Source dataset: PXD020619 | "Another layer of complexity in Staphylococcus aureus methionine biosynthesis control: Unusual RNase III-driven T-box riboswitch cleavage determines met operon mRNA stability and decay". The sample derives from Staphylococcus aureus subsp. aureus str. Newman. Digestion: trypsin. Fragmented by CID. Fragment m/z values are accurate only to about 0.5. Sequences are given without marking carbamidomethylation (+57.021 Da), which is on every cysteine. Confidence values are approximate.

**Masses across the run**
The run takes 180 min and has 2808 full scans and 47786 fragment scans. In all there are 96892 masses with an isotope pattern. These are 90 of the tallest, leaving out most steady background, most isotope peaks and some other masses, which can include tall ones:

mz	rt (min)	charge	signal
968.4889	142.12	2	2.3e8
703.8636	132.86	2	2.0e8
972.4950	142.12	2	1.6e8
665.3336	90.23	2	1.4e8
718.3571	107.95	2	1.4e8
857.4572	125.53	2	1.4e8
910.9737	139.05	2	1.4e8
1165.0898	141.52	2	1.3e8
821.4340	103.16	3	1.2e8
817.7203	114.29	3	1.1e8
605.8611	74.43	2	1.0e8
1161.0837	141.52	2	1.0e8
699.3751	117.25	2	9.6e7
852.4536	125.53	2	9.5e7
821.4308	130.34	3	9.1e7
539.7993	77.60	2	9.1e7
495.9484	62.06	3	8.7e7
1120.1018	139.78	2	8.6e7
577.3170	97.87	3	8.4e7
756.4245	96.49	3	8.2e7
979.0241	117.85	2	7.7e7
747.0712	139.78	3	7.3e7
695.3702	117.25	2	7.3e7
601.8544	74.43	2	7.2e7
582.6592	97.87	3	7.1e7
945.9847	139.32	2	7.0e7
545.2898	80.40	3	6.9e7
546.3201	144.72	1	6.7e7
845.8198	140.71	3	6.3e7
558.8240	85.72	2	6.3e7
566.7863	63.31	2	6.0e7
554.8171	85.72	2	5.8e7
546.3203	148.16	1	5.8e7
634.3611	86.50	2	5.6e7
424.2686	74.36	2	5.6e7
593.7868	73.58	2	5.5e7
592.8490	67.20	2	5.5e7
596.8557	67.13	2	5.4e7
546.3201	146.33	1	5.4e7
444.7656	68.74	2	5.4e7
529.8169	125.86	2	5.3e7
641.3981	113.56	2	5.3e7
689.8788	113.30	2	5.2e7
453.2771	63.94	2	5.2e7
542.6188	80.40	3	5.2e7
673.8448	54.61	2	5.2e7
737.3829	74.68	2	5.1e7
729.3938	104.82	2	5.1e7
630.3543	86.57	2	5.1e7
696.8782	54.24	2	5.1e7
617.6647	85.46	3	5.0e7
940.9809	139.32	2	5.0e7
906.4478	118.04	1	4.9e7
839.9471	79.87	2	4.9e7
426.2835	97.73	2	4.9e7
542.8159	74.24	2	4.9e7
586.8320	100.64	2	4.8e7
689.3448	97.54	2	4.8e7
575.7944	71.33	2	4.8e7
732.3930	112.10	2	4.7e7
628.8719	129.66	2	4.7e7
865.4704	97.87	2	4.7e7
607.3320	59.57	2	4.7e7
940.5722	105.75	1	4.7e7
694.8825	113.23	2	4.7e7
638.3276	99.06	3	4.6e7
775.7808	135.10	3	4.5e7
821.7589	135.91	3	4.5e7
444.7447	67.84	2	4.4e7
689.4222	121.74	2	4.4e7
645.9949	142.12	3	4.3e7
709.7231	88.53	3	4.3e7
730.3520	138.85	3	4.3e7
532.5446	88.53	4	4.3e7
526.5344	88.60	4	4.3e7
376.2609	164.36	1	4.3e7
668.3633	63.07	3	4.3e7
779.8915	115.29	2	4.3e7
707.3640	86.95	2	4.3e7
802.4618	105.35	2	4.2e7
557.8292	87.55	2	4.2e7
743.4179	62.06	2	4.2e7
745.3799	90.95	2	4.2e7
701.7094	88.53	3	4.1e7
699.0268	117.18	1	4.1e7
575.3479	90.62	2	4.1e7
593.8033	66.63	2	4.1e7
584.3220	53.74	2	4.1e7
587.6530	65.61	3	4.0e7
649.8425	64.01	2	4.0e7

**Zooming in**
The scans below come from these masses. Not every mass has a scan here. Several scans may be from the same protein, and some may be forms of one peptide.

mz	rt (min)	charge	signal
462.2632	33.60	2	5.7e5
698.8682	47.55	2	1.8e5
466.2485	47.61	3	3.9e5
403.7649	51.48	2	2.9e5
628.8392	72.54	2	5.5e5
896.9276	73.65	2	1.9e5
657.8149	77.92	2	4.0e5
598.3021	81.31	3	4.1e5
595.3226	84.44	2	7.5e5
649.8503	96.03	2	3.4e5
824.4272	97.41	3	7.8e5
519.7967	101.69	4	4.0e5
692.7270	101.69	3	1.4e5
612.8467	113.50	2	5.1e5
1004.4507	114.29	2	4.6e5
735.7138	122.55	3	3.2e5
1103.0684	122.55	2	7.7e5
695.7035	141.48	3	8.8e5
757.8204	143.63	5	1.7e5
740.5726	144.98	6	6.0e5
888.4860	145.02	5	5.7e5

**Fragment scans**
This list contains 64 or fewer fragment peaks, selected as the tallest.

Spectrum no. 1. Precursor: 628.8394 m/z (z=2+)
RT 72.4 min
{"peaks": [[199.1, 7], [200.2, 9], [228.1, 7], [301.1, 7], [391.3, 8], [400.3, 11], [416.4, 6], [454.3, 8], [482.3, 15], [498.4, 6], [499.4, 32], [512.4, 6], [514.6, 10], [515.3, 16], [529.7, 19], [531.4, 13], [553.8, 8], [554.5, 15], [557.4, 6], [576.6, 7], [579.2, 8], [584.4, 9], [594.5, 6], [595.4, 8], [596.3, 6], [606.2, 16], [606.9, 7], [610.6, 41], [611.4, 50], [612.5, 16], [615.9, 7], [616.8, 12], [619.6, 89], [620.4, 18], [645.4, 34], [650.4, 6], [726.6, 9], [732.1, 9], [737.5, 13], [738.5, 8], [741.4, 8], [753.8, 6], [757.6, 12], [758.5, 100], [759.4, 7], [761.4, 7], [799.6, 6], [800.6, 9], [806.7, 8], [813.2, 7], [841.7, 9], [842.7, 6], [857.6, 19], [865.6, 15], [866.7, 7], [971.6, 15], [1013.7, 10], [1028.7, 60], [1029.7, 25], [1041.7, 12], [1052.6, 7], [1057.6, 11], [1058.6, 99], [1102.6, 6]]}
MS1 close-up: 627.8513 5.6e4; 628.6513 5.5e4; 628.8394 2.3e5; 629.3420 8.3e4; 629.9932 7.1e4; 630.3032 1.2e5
Peak identities: 416.4 y3 +FNK[+8.0142]; 531.4 y4 +D; 645.4 y5 +N; 758.5 y6 +L; 857.6 y7 +V; 971.6 y8 +N; 1058.6 y9 +S; 199.1 b2 +VV; 400.3 b4 +SN; 499.4 b5 +V; 612.5 b6 +L; 726.6 b7 +N; 1102.6 b10 +DFN; 741.4 y6-NH3; 1041.7 y9-NH3; 482.3 b5-NH3; 594.5 b6-H2O; 595.4 b6-NH3; 619.6 parent-H2O^2; 759.4 y6 M+1
Interpretation: VVSNVLNDFNK[+8.0142]
Confidence: very strong
From: Type VII secretion system accessory factor EsaA (esaA, P0C049)

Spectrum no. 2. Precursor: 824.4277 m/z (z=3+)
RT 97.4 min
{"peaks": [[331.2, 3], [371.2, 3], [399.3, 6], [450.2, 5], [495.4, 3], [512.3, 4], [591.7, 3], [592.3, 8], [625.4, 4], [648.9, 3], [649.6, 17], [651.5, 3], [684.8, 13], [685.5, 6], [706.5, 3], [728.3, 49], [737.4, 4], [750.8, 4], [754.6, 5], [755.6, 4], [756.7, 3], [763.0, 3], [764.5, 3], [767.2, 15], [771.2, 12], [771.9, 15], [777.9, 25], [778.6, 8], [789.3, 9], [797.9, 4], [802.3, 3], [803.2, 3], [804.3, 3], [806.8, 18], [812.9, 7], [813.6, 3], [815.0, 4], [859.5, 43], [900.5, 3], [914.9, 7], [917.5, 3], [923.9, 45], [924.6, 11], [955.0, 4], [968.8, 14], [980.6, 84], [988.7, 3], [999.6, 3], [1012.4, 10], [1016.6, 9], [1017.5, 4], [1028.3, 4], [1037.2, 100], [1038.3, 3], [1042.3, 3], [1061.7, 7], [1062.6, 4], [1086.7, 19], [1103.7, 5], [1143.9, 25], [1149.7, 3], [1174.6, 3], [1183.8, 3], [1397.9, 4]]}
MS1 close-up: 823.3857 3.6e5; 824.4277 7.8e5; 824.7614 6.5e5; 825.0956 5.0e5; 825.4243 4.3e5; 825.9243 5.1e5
Peak identities: 450.2 y4; 592.3 y11^2; 649.6 y12^2 +N; 728.3 y14^2 +SA; 777.9 y15^2 +V; 859.5 y16^2 +Y; 923.9 y17^2 +E; 980.6 y18^2 +L; 1037.2 y19^2 +L; 1143.9 y21^2 +NV; 399.3 b4; 512.3 b5 +L; 625.4 b6 +L; 754.6 b7 +E; 917.5 b8 +Y; 1016.6 b9 +V; 1103.7 b10 +S; 1174.6 b11 +A; 955.0 b18^2; 737.4 b7-NH3; 900.5 b8-NH3; 999.6 b9-NH3; 1086.7 y10 or y20^2; 1017.5 b9 M+1
Interpretation: GQNVLLEYVSANPTGDLHIGHAR[+10.0083]
Confidence: very strong
From: Arginine--tRNA ligase (argS, A6QER9)

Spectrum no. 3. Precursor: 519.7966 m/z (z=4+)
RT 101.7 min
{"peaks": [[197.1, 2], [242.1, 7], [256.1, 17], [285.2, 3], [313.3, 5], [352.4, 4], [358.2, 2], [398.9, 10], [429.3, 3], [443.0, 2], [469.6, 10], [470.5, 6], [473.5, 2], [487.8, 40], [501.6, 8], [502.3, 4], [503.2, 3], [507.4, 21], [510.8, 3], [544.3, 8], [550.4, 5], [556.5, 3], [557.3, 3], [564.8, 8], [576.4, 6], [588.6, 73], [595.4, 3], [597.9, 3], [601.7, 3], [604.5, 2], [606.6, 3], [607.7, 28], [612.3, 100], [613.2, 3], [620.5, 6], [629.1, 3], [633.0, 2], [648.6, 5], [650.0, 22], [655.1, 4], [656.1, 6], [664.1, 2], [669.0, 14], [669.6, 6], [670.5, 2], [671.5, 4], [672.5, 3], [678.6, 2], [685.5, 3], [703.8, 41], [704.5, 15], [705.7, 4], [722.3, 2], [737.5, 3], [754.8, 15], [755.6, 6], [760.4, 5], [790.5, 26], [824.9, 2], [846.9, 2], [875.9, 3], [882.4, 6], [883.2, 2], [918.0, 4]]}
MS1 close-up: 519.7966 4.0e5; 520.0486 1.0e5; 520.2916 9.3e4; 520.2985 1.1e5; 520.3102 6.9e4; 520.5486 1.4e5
Peak identities: 256.1 y2 +TK[+8.0142]; 507.4 y4 +K[+8.0142]D; 597.9 y10^2; 398.9 y10^3; 703.8 y12^2 +PD; 588.6 y15^3 +DEI; 918.0 y16^2 +A; 612.3 y16^3; 650.0 y17^3 +L; 242.1 b3 +AGL; 313.3 b4 +A; 607.7 b17^3; 685.5 y6-H2O
Interpretation: AGLADEIPDIK[+8.0142]IEVPK[+8.0142]DTK[+8.0142]
Confidence: very strong
From: Arginine--tRNA ligase (argS, A6QER9)

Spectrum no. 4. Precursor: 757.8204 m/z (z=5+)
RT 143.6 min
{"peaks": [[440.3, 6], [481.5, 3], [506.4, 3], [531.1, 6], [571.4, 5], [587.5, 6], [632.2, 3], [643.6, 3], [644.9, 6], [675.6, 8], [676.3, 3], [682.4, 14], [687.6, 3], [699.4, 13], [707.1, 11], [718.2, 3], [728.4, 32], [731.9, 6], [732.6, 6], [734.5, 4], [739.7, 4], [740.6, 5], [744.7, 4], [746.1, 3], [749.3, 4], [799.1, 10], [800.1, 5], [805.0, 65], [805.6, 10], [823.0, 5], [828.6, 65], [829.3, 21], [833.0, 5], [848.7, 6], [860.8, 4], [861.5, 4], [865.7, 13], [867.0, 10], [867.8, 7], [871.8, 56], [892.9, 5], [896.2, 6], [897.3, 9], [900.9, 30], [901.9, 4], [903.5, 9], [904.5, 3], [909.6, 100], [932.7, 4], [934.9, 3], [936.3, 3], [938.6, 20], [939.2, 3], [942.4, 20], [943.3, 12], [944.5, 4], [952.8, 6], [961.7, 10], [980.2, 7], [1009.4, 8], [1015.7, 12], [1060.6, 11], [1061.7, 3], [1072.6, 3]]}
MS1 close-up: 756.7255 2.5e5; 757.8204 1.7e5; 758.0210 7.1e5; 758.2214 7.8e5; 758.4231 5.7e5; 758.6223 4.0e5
Peak identities: 506.4 y4; 699.4 y19^3; 728.4 y20^3 +S; 805.0 y22^3 +ET; 828.6 y23^3 +A; 871.8 y24^3 +E; 909.6 y25^3 +L; 942.4 y26^3 +V; 571.4 b5; 961.7 b8 +YNI; 1060.6 b9 +V; 1061.7 b9 M+1
Interpretation: EAQEIYNIVLEAETSAIQAIK[+8.0142]PGIPLK[+8.0142]DIDHIAR[+10.0083]
Confidence: strong
From: Uncharacterized peptidase SAV1708 (SAV1708, Q99TF5)

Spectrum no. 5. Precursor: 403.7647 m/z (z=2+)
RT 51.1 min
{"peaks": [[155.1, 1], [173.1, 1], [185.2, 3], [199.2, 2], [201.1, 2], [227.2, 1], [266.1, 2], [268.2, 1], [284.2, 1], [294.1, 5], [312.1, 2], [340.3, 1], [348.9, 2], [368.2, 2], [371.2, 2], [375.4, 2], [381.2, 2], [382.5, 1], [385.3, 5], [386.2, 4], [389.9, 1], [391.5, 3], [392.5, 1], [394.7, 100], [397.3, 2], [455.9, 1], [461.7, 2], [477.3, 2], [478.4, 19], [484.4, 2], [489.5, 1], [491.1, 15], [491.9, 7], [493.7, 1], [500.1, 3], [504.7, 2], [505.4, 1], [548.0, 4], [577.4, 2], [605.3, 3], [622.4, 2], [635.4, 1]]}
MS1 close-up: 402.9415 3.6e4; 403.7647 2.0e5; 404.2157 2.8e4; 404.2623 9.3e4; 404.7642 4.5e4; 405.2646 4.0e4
Peak identities: 381.2 y3 +LLK[+8.0142]; 478.4 y4 +P; 577.4 y5 +V; 312.1 b3-NH3; 394.7 parent-H2O^2
Interpretation: QTVPLLK[+8.0142]
Confidence: very strong
From: nitric oxide dioxygenase (NWMN_0175, A0A0H3K6G1)

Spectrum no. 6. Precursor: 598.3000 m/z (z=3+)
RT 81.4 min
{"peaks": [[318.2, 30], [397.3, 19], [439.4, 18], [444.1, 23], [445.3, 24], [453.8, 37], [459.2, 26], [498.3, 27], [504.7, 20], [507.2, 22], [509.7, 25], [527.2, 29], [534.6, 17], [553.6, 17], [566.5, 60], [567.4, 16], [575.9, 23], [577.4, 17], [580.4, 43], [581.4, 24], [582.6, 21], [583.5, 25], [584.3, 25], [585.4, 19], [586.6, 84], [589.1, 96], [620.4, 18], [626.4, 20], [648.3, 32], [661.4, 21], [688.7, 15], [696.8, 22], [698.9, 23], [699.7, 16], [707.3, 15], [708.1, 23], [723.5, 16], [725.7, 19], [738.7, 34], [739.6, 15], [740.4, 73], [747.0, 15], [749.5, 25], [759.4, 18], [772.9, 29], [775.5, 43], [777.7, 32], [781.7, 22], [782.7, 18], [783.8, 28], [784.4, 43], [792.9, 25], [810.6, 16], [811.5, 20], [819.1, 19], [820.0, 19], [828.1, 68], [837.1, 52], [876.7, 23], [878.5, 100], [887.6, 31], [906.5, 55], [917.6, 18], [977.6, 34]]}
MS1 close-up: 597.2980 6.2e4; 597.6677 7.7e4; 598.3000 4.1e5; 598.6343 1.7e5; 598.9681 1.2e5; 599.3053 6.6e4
Peak identities: 397.3 y3 +NQK[+8.0142]; 498.3 y4 +T; 626.4 y5 +Q; 740.4 y6 +N; 887.6 y7 +F; 509.7 y8^2 +M; 792.9 y13^2; 661.4 b6; 775.5 b7 +N; 906.5 b8 +M; 453.8 b8^2; 584.3 b10^2 +FN; 648.3 b11^2 +Q; 698.9 b12^2 +T; 747.0 b13-H2O^2
Interpretation: AHPELLNMFNQTNQK[+8.0142]
Confidence: very strong
From: nitric oxide dioxygenase (NWMN_0175, A0A0H3K6G1)

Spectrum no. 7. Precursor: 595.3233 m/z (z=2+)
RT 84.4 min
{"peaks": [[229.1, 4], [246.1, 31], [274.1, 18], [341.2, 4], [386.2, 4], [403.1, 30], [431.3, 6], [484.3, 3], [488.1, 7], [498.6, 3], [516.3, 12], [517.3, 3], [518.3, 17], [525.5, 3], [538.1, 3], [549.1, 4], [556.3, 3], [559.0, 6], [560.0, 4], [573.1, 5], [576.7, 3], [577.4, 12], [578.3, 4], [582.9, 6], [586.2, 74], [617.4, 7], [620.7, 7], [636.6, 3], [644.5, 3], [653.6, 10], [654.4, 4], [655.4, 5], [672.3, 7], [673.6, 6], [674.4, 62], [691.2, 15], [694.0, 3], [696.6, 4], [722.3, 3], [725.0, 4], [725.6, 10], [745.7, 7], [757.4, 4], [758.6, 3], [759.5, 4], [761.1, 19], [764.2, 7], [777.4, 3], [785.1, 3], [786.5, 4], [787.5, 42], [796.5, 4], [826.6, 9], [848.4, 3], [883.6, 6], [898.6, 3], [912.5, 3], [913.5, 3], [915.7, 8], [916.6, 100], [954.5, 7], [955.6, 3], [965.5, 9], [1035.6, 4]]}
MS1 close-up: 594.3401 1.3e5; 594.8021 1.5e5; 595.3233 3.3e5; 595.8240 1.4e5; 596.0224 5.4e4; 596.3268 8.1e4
Peak identities: 431.3 y3 +YLK[+8.0142]; 518.3 y4 +S; 617.4 y5 +V; 674.4 y6 +G; 787.5 y7 +I; 916.6 y8 +E; 274.1 b2 +CI; 403.1 b3 +E; 516.3 b4 +I; 672.3 b6 +GV; 759.5 b7 +S; 1035.6 b9 +YL; 246.1 a2; 586.2 parent-H2O^2; 517.3 b4 M+1
Interpretation: CIEIGVSYLK[+8.0142]
Confidence: very strong
From: Uncharacterized peptidase SAV1708 (SAV1708, Q99TF5)

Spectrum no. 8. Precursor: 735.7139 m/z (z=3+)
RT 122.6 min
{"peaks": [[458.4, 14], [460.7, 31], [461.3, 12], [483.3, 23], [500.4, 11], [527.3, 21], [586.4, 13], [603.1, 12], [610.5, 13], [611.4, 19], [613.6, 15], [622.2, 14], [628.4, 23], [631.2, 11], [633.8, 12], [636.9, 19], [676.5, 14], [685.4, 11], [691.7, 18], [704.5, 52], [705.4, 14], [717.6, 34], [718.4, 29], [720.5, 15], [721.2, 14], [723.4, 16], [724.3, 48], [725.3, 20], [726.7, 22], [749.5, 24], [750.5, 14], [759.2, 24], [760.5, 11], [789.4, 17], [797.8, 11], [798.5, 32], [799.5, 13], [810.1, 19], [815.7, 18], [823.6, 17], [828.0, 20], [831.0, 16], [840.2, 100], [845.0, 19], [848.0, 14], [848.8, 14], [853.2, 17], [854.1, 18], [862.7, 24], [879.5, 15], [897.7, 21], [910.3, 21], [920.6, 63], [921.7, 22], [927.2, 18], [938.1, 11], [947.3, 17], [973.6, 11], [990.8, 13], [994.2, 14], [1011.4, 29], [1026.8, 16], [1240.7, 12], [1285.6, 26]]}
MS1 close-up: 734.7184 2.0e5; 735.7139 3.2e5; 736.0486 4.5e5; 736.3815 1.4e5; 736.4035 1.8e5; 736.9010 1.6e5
Peak identities: 483.3 y4; 611.4 y5 +Q; 724.3 y6 +I; 823.6 y7 +V; 920.6 y8 +P; 460.7 y8^2; 704.5 y12^2; 840.2 y15^2 +TGL; 527.3 b5; 628.4 b6 +T; 685.4 b7 +G; 1285.6 b12; 797.8 b15^2 +PVI; 897.7 b17^2 +QA; 725.3 y6 M+1; 921.7 y8 M+1
Interpretation: AIQDVTGLEENDPVIQAWAK[+8.0142]
Confidence: very strong
From: nitric oxide dioxygenase (NWMN_0175, A0A0H3K6G1)

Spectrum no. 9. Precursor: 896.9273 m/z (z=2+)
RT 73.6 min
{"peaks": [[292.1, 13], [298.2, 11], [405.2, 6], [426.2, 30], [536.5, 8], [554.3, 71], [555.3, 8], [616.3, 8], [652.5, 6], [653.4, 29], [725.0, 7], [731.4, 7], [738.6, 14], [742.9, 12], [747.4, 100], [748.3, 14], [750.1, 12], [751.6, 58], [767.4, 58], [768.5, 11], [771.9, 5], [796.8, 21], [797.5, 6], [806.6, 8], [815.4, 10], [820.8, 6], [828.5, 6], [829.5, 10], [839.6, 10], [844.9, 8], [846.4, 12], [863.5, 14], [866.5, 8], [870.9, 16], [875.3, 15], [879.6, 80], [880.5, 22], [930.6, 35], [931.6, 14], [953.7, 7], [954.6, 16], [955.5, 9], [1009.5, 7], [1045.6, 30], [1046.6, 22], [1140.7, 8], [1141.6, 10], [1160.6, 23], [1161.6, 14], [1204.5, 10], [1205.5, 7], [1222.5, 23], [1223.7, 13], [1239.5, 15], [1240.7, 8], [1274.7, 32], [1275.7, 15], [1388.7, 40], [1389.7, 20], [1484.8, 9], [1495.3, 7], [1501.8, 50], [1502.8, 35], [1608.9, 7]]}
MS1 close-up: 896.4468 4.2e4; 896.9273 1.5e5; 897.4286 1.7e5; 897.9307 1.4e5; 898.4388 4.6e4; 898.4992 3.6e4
Peak identities: 298.2 y2 +LR[+10.0083]; 426.2 y3 +Q; 554.3 y4 +Q; 653.4 y5 +V; 767.4 y6 +N; 930.6 y7 +Y; 1045.6 y8 +D; 1160.6 y9 +D; 1274.7 y10 +N; 1388.7 y11 +N; 1501.8 y12 +L; 751.6 y12^2; 815.4 y13^2 +Q; 292.1 b2 +YQ; 405.2 b3 +L; 863.5 b7; 1239.5 b10 +YNV; 1608.9 b13 +QQL; 536.5 y4-H2O; 1484.8 y12-NH3; 806.6 y13-H2O^2; 616.3 b5-NH3; 731.4 b6-NH3; 846.4 b7-NH3; 1009.5 b8-NH3; 1222.5 b10-NH3; 555.3 y4 M+1; 768.5 y6 M+1; 931.6 y7 M+1; 1046.6 y8 M+1; 1161.6 y9 M+1; 1223.7 b10-NH3 M+1; 1240.7 b10 M+1; 1275.7 y10 M+1; 1389.7 y11 M+1; 1502.8 y12 M+1
Interpretation: YQLNNDDYNVQQLR[+10.0083]
Confidence: very strong
From: Uncharacterized lipoprotein SAV2485 (SAV2485, Q99RE8)

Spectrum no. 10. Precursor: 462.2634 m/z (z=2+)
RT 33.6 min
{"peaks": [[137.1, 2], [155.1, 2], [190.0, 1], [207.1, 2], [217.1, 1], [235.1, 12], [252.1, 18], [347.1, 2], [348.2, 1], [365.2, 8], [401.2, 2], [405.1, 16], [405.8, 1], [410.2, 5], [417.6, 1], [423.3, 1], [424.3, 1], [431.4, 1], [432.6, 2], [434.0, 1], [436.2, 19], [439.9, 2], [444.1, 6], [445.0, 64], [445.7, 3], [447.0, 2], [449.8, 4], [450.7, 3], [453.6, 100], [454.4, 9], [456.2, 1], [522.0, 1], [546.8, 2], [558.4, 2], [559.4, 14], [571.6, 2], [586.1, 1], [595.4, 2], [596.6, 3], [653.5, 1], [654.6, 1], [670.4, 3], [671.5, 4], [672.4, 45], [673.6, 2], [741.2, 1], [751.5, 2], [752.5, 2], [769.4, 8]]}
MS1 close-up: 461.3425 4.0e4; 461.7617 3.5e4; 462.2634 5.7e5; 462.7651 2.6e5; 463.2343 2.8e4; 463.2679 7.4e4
Peak identities: 155.1 y1 +K[+8.0142]; 559.4 y5; 672.4 y6 +L; 405.1 y7^2 +H; 252.1 b2 +NH; 365.2 b3 +L; 670.4 b6 +TFG; 769.4 b7 +V; 235.1 b2-NH3; 752.5 b7-NH3; 453.6 parent-H2O^2; 673.6 y6 M+1
Interpretation: NHLTFGVK[+8.0142]
Confidence: very strong
From: nitric oxide dioxygenase (NWMN_0175, A0A0H3K6G1)

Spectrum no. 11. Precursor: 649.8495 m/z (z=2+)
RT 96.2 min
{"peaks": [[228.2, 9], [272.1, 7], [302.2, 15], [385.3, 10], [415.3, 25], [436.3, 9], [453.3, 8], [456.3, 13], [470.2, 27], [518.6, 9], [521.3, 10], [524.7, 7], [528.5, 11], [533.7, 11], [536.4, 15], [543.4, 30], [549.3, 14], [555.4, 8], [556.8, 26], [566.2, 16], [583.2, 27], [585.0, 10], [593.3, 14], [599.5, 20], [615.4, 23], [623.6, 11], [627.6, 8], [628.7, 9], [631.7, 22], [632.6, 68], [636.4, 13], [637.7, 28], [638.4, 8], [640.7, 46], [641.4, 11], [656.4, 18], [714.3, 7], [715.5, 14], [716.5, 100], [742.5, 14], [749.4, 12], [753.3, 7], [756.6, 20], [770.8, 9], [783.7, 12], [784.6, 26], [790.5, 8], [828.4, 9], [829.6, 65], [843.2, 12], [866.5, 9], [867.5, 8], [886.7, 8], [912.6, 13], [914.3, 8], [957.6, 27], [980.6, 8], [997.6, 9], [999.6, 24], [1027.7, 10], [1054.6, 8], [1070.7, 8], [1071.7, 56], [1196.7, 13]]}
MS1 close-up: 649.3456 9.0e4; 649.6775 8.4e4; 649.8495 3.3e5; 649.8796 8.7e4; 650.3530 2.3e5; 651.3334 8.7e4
Peak identities: 385.3 y3 +LSR[+10.0083]; 456.3 y4 +A; 543.4 y5 +S; 656.4 y6 +L; 784.6 y7 +Q; 912.6 y8 +Q; 999.6 y9 +S; 756.6 b7; 1027.7 b10 +SAL; 638.4 y6-H2O; 640.7 parent-H2O^2
Interpretation: DALSQQLSALSR[+10.0083]
Confidence: very strong
From: Type VII secretion system accessory factor EsaA (esaA, P0C049)

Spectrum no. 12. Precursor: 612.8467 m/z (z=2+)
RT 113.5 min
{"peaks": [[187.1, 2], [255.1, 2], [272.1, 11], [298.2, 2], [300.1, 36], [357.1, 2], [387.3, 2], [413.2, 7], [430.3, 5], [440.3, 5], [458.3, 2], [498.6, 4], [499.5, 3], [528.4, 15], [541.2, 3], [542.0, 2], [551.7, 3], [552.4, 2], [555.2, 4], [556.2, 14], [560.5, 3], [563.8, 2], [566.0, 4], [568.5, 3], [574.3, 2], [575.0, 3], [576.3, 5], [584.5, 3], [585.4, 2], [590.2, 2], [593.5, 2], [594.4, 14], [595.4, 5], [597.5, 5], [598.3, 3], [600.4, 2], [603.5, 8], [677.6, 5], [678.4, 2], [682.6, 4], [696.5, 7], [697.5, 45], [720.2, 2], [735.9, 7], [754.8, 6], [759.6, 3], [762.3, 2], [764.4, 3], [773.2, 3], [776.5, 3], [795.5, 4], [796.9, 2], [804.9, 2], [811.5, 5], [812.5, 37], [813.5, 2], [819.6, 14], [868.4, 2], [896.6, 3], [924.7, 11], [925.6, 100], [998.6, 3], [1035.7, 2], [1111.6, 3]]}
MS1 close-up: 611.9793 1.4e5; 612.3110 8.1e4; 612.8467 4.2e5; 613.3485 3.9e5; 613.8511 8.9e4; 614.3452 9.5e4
Peak identities: 430.3 y4; 600.4 y6 +GI; 697.5 y7 +P; 812.5 y8 +D; 925.6 y9 +L; 1111.6 y10 +W; 556.2 y10^2; 300.1 b2 +IW; 528.4 b4 +LD; 795.5 b7 +PGI; 272.1 a2 or y5^2; 813.5 y8 M+1
Interpretation: IWLDPGIGFAK[+8.0142]
Confidence: very strong
From: Dihydropteroate synthase (folP, A0A0H3K750)

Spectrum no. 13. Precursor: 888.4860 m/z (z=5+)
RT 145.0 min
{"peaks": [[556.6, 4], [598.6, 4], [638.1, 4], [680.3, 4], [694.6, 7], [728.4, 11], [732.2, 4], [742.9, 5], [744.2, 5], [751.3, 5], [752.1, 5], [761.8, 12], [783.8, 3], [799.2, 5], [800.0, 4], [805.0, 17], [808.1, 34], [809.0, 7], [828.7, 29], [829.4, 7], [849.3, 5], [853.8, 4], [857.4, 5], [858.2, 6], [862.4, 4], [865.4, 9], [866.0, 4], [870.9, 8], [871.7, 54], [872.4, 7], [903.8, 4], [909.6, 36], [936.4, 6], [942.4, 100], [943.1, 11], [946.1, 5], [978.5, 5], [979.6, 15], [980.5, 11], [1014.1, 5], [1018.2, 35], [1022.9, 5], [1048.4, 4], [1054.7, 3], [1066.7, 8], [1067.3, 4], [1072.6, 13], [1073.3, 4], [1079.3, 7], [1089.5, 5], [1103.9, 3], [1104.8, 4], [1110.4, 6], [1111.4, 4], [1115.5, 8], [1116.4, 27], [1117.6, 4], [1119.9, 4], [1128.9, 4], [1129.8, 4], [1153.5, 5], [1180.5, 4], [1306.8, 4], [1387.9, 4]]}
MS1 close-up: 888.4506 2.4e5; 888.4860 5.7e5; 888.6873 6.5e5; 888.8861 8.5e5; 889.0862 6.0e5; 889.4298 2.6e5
Against scan 4, the neutral mass is about 653.33 Da heavier. The peaks in common include scan 4's y20^3, y22^3, y23^3, y24^3, y25^3 and y26^3.
Peak identities: 728.4 y20^3; 761.8 y21^3 +T; 805.0 y22^3 +E; 828.7 y23^3 +A; 1306.8 y24^2 +E; 871.7 y24^3; 909.6 y25^3 +L; 942.4 y26^3 +V; 1018.2 y28^3 +NI; 1072.6 y29^3 +Y; 808.1 b14^2
Interpretation: FGEPSK[+8.0142]EAQEIYNIVLEAETSAIQAIK[+8.0142]PGIPLK[+8.0142]DIDHIAR[+10.0083]
Confidence: strong
From: Uncharacterized peptidase SAV1708 (SAV1708, Q99TF5)

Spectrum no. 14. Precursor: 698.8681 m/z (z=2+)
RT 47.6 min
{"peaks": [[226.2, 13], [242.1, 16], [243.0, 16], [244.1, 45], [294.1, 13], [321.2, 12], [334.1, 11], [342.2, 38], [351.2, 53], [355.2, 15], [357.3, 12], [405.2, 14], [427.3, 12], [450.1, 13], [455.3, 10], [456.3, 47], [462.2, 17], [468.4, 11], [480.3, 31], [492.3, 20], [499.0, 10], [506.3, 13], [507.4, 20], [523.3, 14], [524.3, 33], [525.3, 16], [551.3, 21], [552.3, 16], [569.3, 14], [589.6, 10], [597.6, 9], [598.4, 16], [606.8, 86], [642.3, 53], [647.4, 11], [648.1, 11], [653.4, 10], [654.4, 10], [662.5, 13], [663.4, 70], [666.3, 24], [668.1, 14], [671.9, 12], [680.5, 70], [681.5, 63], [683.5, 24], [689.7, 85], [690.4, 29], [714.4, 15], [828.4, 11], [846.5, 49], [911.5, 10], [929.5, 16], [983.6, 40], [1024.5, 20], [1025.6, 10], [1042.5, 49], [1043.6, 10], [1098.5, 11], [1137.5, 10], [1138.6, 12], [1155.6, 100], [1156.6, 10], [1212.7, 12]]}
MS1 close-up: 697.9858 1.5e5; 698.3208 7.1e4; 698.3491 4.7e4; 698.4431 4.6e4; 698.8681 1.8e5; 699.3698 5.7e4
Peak identities: 242.1 y2 +SK[+8.0142]; 355.2 y3 +I; 468.4 y4 +L; 569.3 y5 +T; 683.5 y6 +N; 342.2 y6^2; 846.5 y7 +Y; 983.6 y8 +H; 492.3 y8^2; 1098.5 y9 +D; 1212.7 y10 +N; 606.8 y10^2; 642.3 y11^2 +A; 551.3 b5; 714.4 b6 +Y; 828.4 b7 +N; 929.5 b8 +T; 1042.5 b9 +L; 1155.6 b10 +I; 911.5 b8-H2O; 1024.5 b9-H2O; 1138.6 b10-NH3; 523.3 a5; 689.7 parent-H2O^2; 1025.6 b9-H2O M+1; 1043.6 b9 M+1; 1156.6 b10 M+1
Interpretation: LANDHYNTLISK[+8.0142]
Confidence: very strong
From: Uncharacterized protein (NWMN_0993, A0A0H3K7G2)

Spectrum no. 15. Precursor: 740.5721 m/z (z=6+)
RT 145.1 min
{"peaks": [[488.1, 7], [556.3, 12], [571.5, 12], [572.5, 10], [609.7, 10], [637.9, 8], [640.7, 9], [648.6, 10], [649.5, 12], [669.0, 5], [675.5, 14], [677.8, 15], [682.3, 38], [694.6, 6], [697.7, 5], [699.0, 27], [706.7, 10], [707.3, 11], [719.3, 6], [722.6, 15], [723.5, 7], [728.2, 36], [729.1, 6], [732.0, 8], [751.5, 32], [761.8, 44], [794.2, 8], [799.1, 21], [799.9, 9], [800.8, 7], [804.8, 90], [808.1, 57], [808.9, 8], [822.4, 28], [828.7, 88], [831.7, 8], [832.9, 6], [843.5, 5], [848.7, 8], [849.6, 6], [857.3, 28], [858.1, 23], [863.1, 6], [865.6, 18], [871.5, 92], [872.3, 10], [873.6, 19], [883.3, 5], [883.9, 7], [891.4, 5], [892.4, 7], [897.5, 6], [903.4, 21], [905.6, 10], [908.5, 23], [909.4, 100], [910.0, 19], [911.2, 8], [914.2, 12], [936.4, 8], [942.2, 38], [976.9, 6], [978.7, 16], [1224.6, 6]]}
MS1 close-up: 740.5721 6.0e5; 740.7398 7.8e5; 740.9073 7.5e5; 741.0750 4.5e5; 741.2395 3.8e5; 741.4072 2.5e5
Same neutral mass as scan 13, at another charge and at about the same time. The peaks in common include that scan's b14^2, y20^3, y21^3, y22^3, y23^3, y24^3, y25^3 and y26^3.
Peak identities: 732.0 y13^2; 728.2 y20^3; 761.8 y21^3 +T; 804.8 y22^3 +E; 828.7 y23^3 +A; 871.5 y24^3 +E; 909.4 y25^3 +L; 942.2 y26^3 +V; 556.3 b10^2; 1224.6 b11 +I; 694.6 b12^2 +Y; 751.5 b13^2 +N; 808.1 b14^2 +I; 914.2 b16^2 +VL; 978.7 b17^2 +E
Interpretation: FGEPSK[+8.0142]EAQEIYNIVLEAETSAIQAIK[+8.0142]PGIPLK[+8.0142]DIDHIAR[+10.0083]
Confidence: strong
From: Uncharacterized peptidase SAV1708 (SAV1708, Q99TF5)

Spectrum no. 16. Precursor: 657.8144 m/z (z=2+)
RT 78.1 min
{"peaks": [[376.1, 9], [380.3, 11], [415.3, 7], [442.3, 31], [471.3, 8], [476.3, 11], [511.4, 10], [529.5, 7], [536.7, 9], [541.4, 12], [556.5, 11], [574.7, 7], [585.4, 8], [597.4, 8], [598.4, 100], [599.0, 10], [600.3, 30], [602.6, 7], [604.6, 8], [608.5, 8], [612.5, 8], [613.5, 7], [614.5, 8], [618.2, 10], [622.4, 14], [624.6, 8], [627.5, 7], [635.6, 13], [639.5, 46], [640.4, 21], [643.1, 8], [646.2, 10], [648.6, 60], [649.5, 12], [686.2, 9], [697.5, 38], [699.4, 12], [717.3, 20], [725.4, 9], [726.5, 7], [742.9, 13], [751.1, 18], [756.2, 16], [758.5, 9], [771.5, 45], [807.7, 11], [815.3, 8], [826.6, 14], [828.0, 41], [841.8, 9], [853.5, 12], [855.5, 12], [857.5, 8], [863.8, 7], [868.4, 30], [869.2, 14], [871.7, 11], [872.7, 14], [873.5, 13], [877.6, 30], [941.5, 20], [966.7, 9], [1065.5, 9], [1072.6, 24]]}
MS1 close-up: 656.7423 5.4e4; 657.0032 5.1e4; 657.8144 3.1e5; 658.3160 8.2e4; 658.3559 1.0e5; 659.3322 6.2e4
Peak identities: 442.3 y4; 541.4 y5 +V; 598.4 y6 +G; 697.5 y7 +V; 826.6 y8 +E; 941.5 y9 +D; 1072.6 y10 +M; 618.2 b5; 717.3 b6 +V; 600.3 b5-H2O; 699.4 b6-H2O; 855.5 b8-H2O; 648.6 parent-H2O^2
Interpretation: EIMDEVGVDAAR[+10.0083]
Confidence: very strong
From: Arginine--tRNA ligase (argS, A6QER9)

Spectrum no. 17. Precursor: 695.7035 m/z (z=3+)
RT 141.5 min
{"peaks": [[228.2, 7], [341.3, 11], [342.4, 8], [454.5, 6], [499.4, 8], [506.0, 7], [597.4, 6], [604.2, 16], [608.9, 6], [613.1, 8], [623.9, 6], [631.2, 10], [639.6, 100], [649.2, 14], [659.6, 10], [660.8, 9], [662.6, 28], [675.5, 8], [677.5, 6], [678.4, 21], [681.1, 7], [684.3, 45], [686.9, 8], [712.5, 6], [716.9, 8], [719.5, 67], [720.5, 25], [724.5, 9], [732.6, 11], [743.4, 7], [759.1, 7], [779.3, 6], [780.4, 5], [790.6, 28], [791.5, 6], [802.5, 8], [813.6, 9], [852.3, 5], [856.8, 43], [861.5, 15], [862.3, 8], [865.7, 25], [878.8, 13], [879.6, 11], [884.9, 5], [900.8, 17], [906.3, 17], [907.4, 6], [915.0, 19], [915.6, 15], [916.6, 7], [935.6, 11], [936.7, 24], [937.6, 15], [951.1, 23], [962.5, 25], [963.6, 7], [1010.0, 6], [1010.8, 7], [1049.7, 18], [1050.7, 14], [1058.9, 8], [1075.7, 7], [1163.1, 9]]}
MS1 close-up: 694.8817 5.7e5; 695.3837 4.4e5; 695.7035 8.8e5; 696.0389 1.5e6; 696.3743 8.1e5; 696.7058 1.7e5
Peak identities: 499.4 y4; 662.6 y5 +Y; 719.5 y6 +G; 790.6 y7 +A; 861.5 y8 +A; 962.5 y9 +T; 1075.7 y10 +L; 865.7 y17^2; 915.0 y18^2 +V; 506.0 b11^2; 613.1 b13^2 +LT; 684.3 b15^2 +AA; 900.8 b19^2; 856.8 y17-H2O^2; 906.3 y18-H2O^2; 604.2 b13-H2O^2; 639.6 b14-H2O^2; 720.5 y6 M+1; 791.5 y7 M+1; 862.3 y8 M+1; 963.6 y9 M+1
Interpretation: NAAVGDALANILTAAGYNVTR[+10.0083]
Confidence: very strong
From: Arginine--tRNA ligase (argS, A6QER9)

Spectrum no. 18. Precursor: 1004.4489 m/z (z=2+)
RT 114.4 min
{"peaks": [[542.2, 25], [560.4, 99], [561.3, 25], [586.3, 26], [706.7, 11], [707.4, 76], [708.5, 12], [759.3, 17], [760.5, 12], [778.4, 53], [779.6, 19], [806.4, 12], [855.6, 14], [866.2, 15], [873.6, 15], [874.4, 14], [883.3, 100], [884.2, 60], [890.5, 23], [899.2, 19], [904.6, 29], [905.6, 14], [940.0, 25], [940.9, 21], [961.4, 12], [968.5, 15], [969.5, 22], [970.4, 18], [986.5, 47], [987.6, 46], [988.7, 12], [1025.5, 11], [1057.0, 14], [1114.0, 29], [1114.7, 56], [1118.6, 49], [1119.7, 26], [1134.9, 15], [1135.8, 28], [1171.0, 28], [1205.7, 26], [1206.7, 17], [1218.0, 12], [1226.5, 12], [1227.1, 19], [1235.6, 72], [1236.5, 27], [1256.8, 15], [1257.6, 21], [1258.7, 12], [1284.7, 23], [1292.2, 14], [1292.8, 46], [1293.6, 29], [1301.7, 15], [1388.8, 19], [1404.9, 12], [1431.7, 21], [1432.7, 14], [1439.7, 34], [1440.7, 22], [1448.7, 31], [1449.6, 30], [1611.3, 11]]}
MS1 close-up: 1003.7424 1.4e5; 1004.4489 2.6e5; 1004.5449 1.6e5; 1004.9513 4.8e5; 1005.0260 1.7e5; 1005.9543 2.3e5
Peak identities: 560.4 y4; 707.4 y5 +F; 778.4 y6 +A; 1118.6 y9 +NPE; 1205.7 y10 +S; 1292.8 y11 +S; 1439.7 y12 +F; 866.2 y14^2 +YQ; 890.5 b7; 1301.7 b11; 1448.7 b12 +F; 1284.7 b11-NH3; 1431.7 b12-NH3; 986.5 b8-H2O or y8-H2O; 561.3 y4 M+1; 708.5 y5 M+1; 779.6 y6 M+1; 1119.7 y9 M+1; 1206.7 y10 M+1; 1293.6 y11 M+1; 1432.7 b12-NH3 M+1; 1440.7 y12 M+1; 1449.6 b12 M+1
Interpretation: YNYQFSSNPEAFPFMR[+10.0083]
Confidence: very strong
From: a variant or close relative of Uncharacterized protein (NWMN_0993, A0A0H3K7G2)

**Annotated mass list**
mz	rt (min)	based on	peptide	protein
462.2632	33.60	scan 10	NHLTFGVK[+8.0142]	nitric oxide dioxygenase (A0A0H3K6G1)
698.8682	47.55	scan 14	LANDHYNTLISK[+8.0142]	Uncharacterized protein (A0A0H3K7G2)
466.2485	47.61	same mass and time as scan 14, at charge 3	LANDHYNTLISK[+8.0142]	Uncharacterized protein (A0A0H3K7G2)
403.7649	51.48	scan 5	QTVPLLK[+8.0142]	nitric oxide dioxygenase (A0A0H3K6G1)
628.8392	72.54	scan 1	VVSNVLNDFNK[+8.0142]	esaA
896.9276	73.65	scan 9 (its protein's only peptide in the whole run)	YQLNNDDYNVQQLR[+10.0083]	SAV2485 (rests on one peptide)
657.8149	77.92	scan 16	EIMDEVGVDAAR[+10.0083]	argS
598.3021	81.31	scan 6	AHPELLNMFNQTNQK[+8.0142]	nitric oxide dioxygenase (A0A0H3K6G1)
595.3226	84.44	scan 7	CIEIGVSYLK[+8.0142]	SAV1708
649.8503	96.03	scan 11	DALSQQLSALSR[+10.0083]	esaA
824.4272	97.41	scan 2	GQNVLLEYVSANPTGDLHIGHAR[+10.0083]	argS
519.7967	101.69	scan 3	AGLADEIPDIK[+8.0142]IEVPK[+8.0142]DTK[+8.0142]	argS
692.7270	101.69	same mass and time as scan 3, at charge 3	AGLADEIPDIK[+8.0142]IEVPK[+8.0142]DTK[+8.0142]	argS
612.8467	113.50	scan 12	IWLDPGIGFAK[+8.0142]	folP
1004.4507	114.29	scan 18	YNYQFSSNPEAFPFMR[+10.0083]	a variant or close relative of Uncharacterized protein (A0A0H3K7G2)
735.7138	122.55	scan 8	AIQDVTGLEENDPVIQAWAK[+8.0142]	nitric oxide dioxygenase (A0A0H3K6G1)
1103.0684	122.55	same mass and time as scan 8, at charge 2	AIQDVTGLEENDPVIQAWAK[+8.0142]	nitric oxide dioxygenase (A0A0H3K6G1)
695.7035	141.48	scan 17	NAAVGDALANILTAAGYNVTR[+10.0083]	argS
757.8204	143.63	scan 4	EAQEIYNIVLEAETSAIQAIK[+8.0142]PGIPLK[+8.0142]DIDHIAR[+10.0083]	SAV1708
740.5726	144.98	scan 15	FGEPSK[+8.0142]EAQEIYNIVLEAETSAIQAIK[+8.0142]PGIPLK[+8.0142]DIDHIAR[+10.0083]	SAV1708
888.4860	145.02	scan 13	FGEPSK[+8.0142]EAQEIYNIVLEAETSAIQAIK[+8.0142]PGIPLK[+8.0142]DIDHIAR[+10.0083]	SAV1708

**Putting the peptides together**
- Scans 1 and 11: 2 peptides of Type VII secretion system accessory factor EsaA (esaA, P0C049). These scans cover residues 148-158 and 578-589 of its 1009 residues.
- Scans 2, 3, 16 and 17: 4 peptides of Arginine--tRNA ligase (argS, A6QER9). These scans cover residues 22-40, 120-163 and 393-404 of its 553 residues.
- Scans 4, 7, 13 and 15: 3 peptides of Uncharacterized peptidase SAV1708 (SAV1708, Q99TF5). These scans cover residues 149-158 and 233-272 of its 351 residues.
- Scans 5, 6, 8 and 10: 4 peptides of nitric oxide dioxygenase (NWMN_0175, A0A0H3K6G1). These scans cover residues 12-18, 35-49, 105-124 and 210-217 of its 381 residues.
- Scans 14 and 18: 2 peptides of Uncharacterized protein (NWMN_0993, A0A0H3K7G2) or of its close relatives.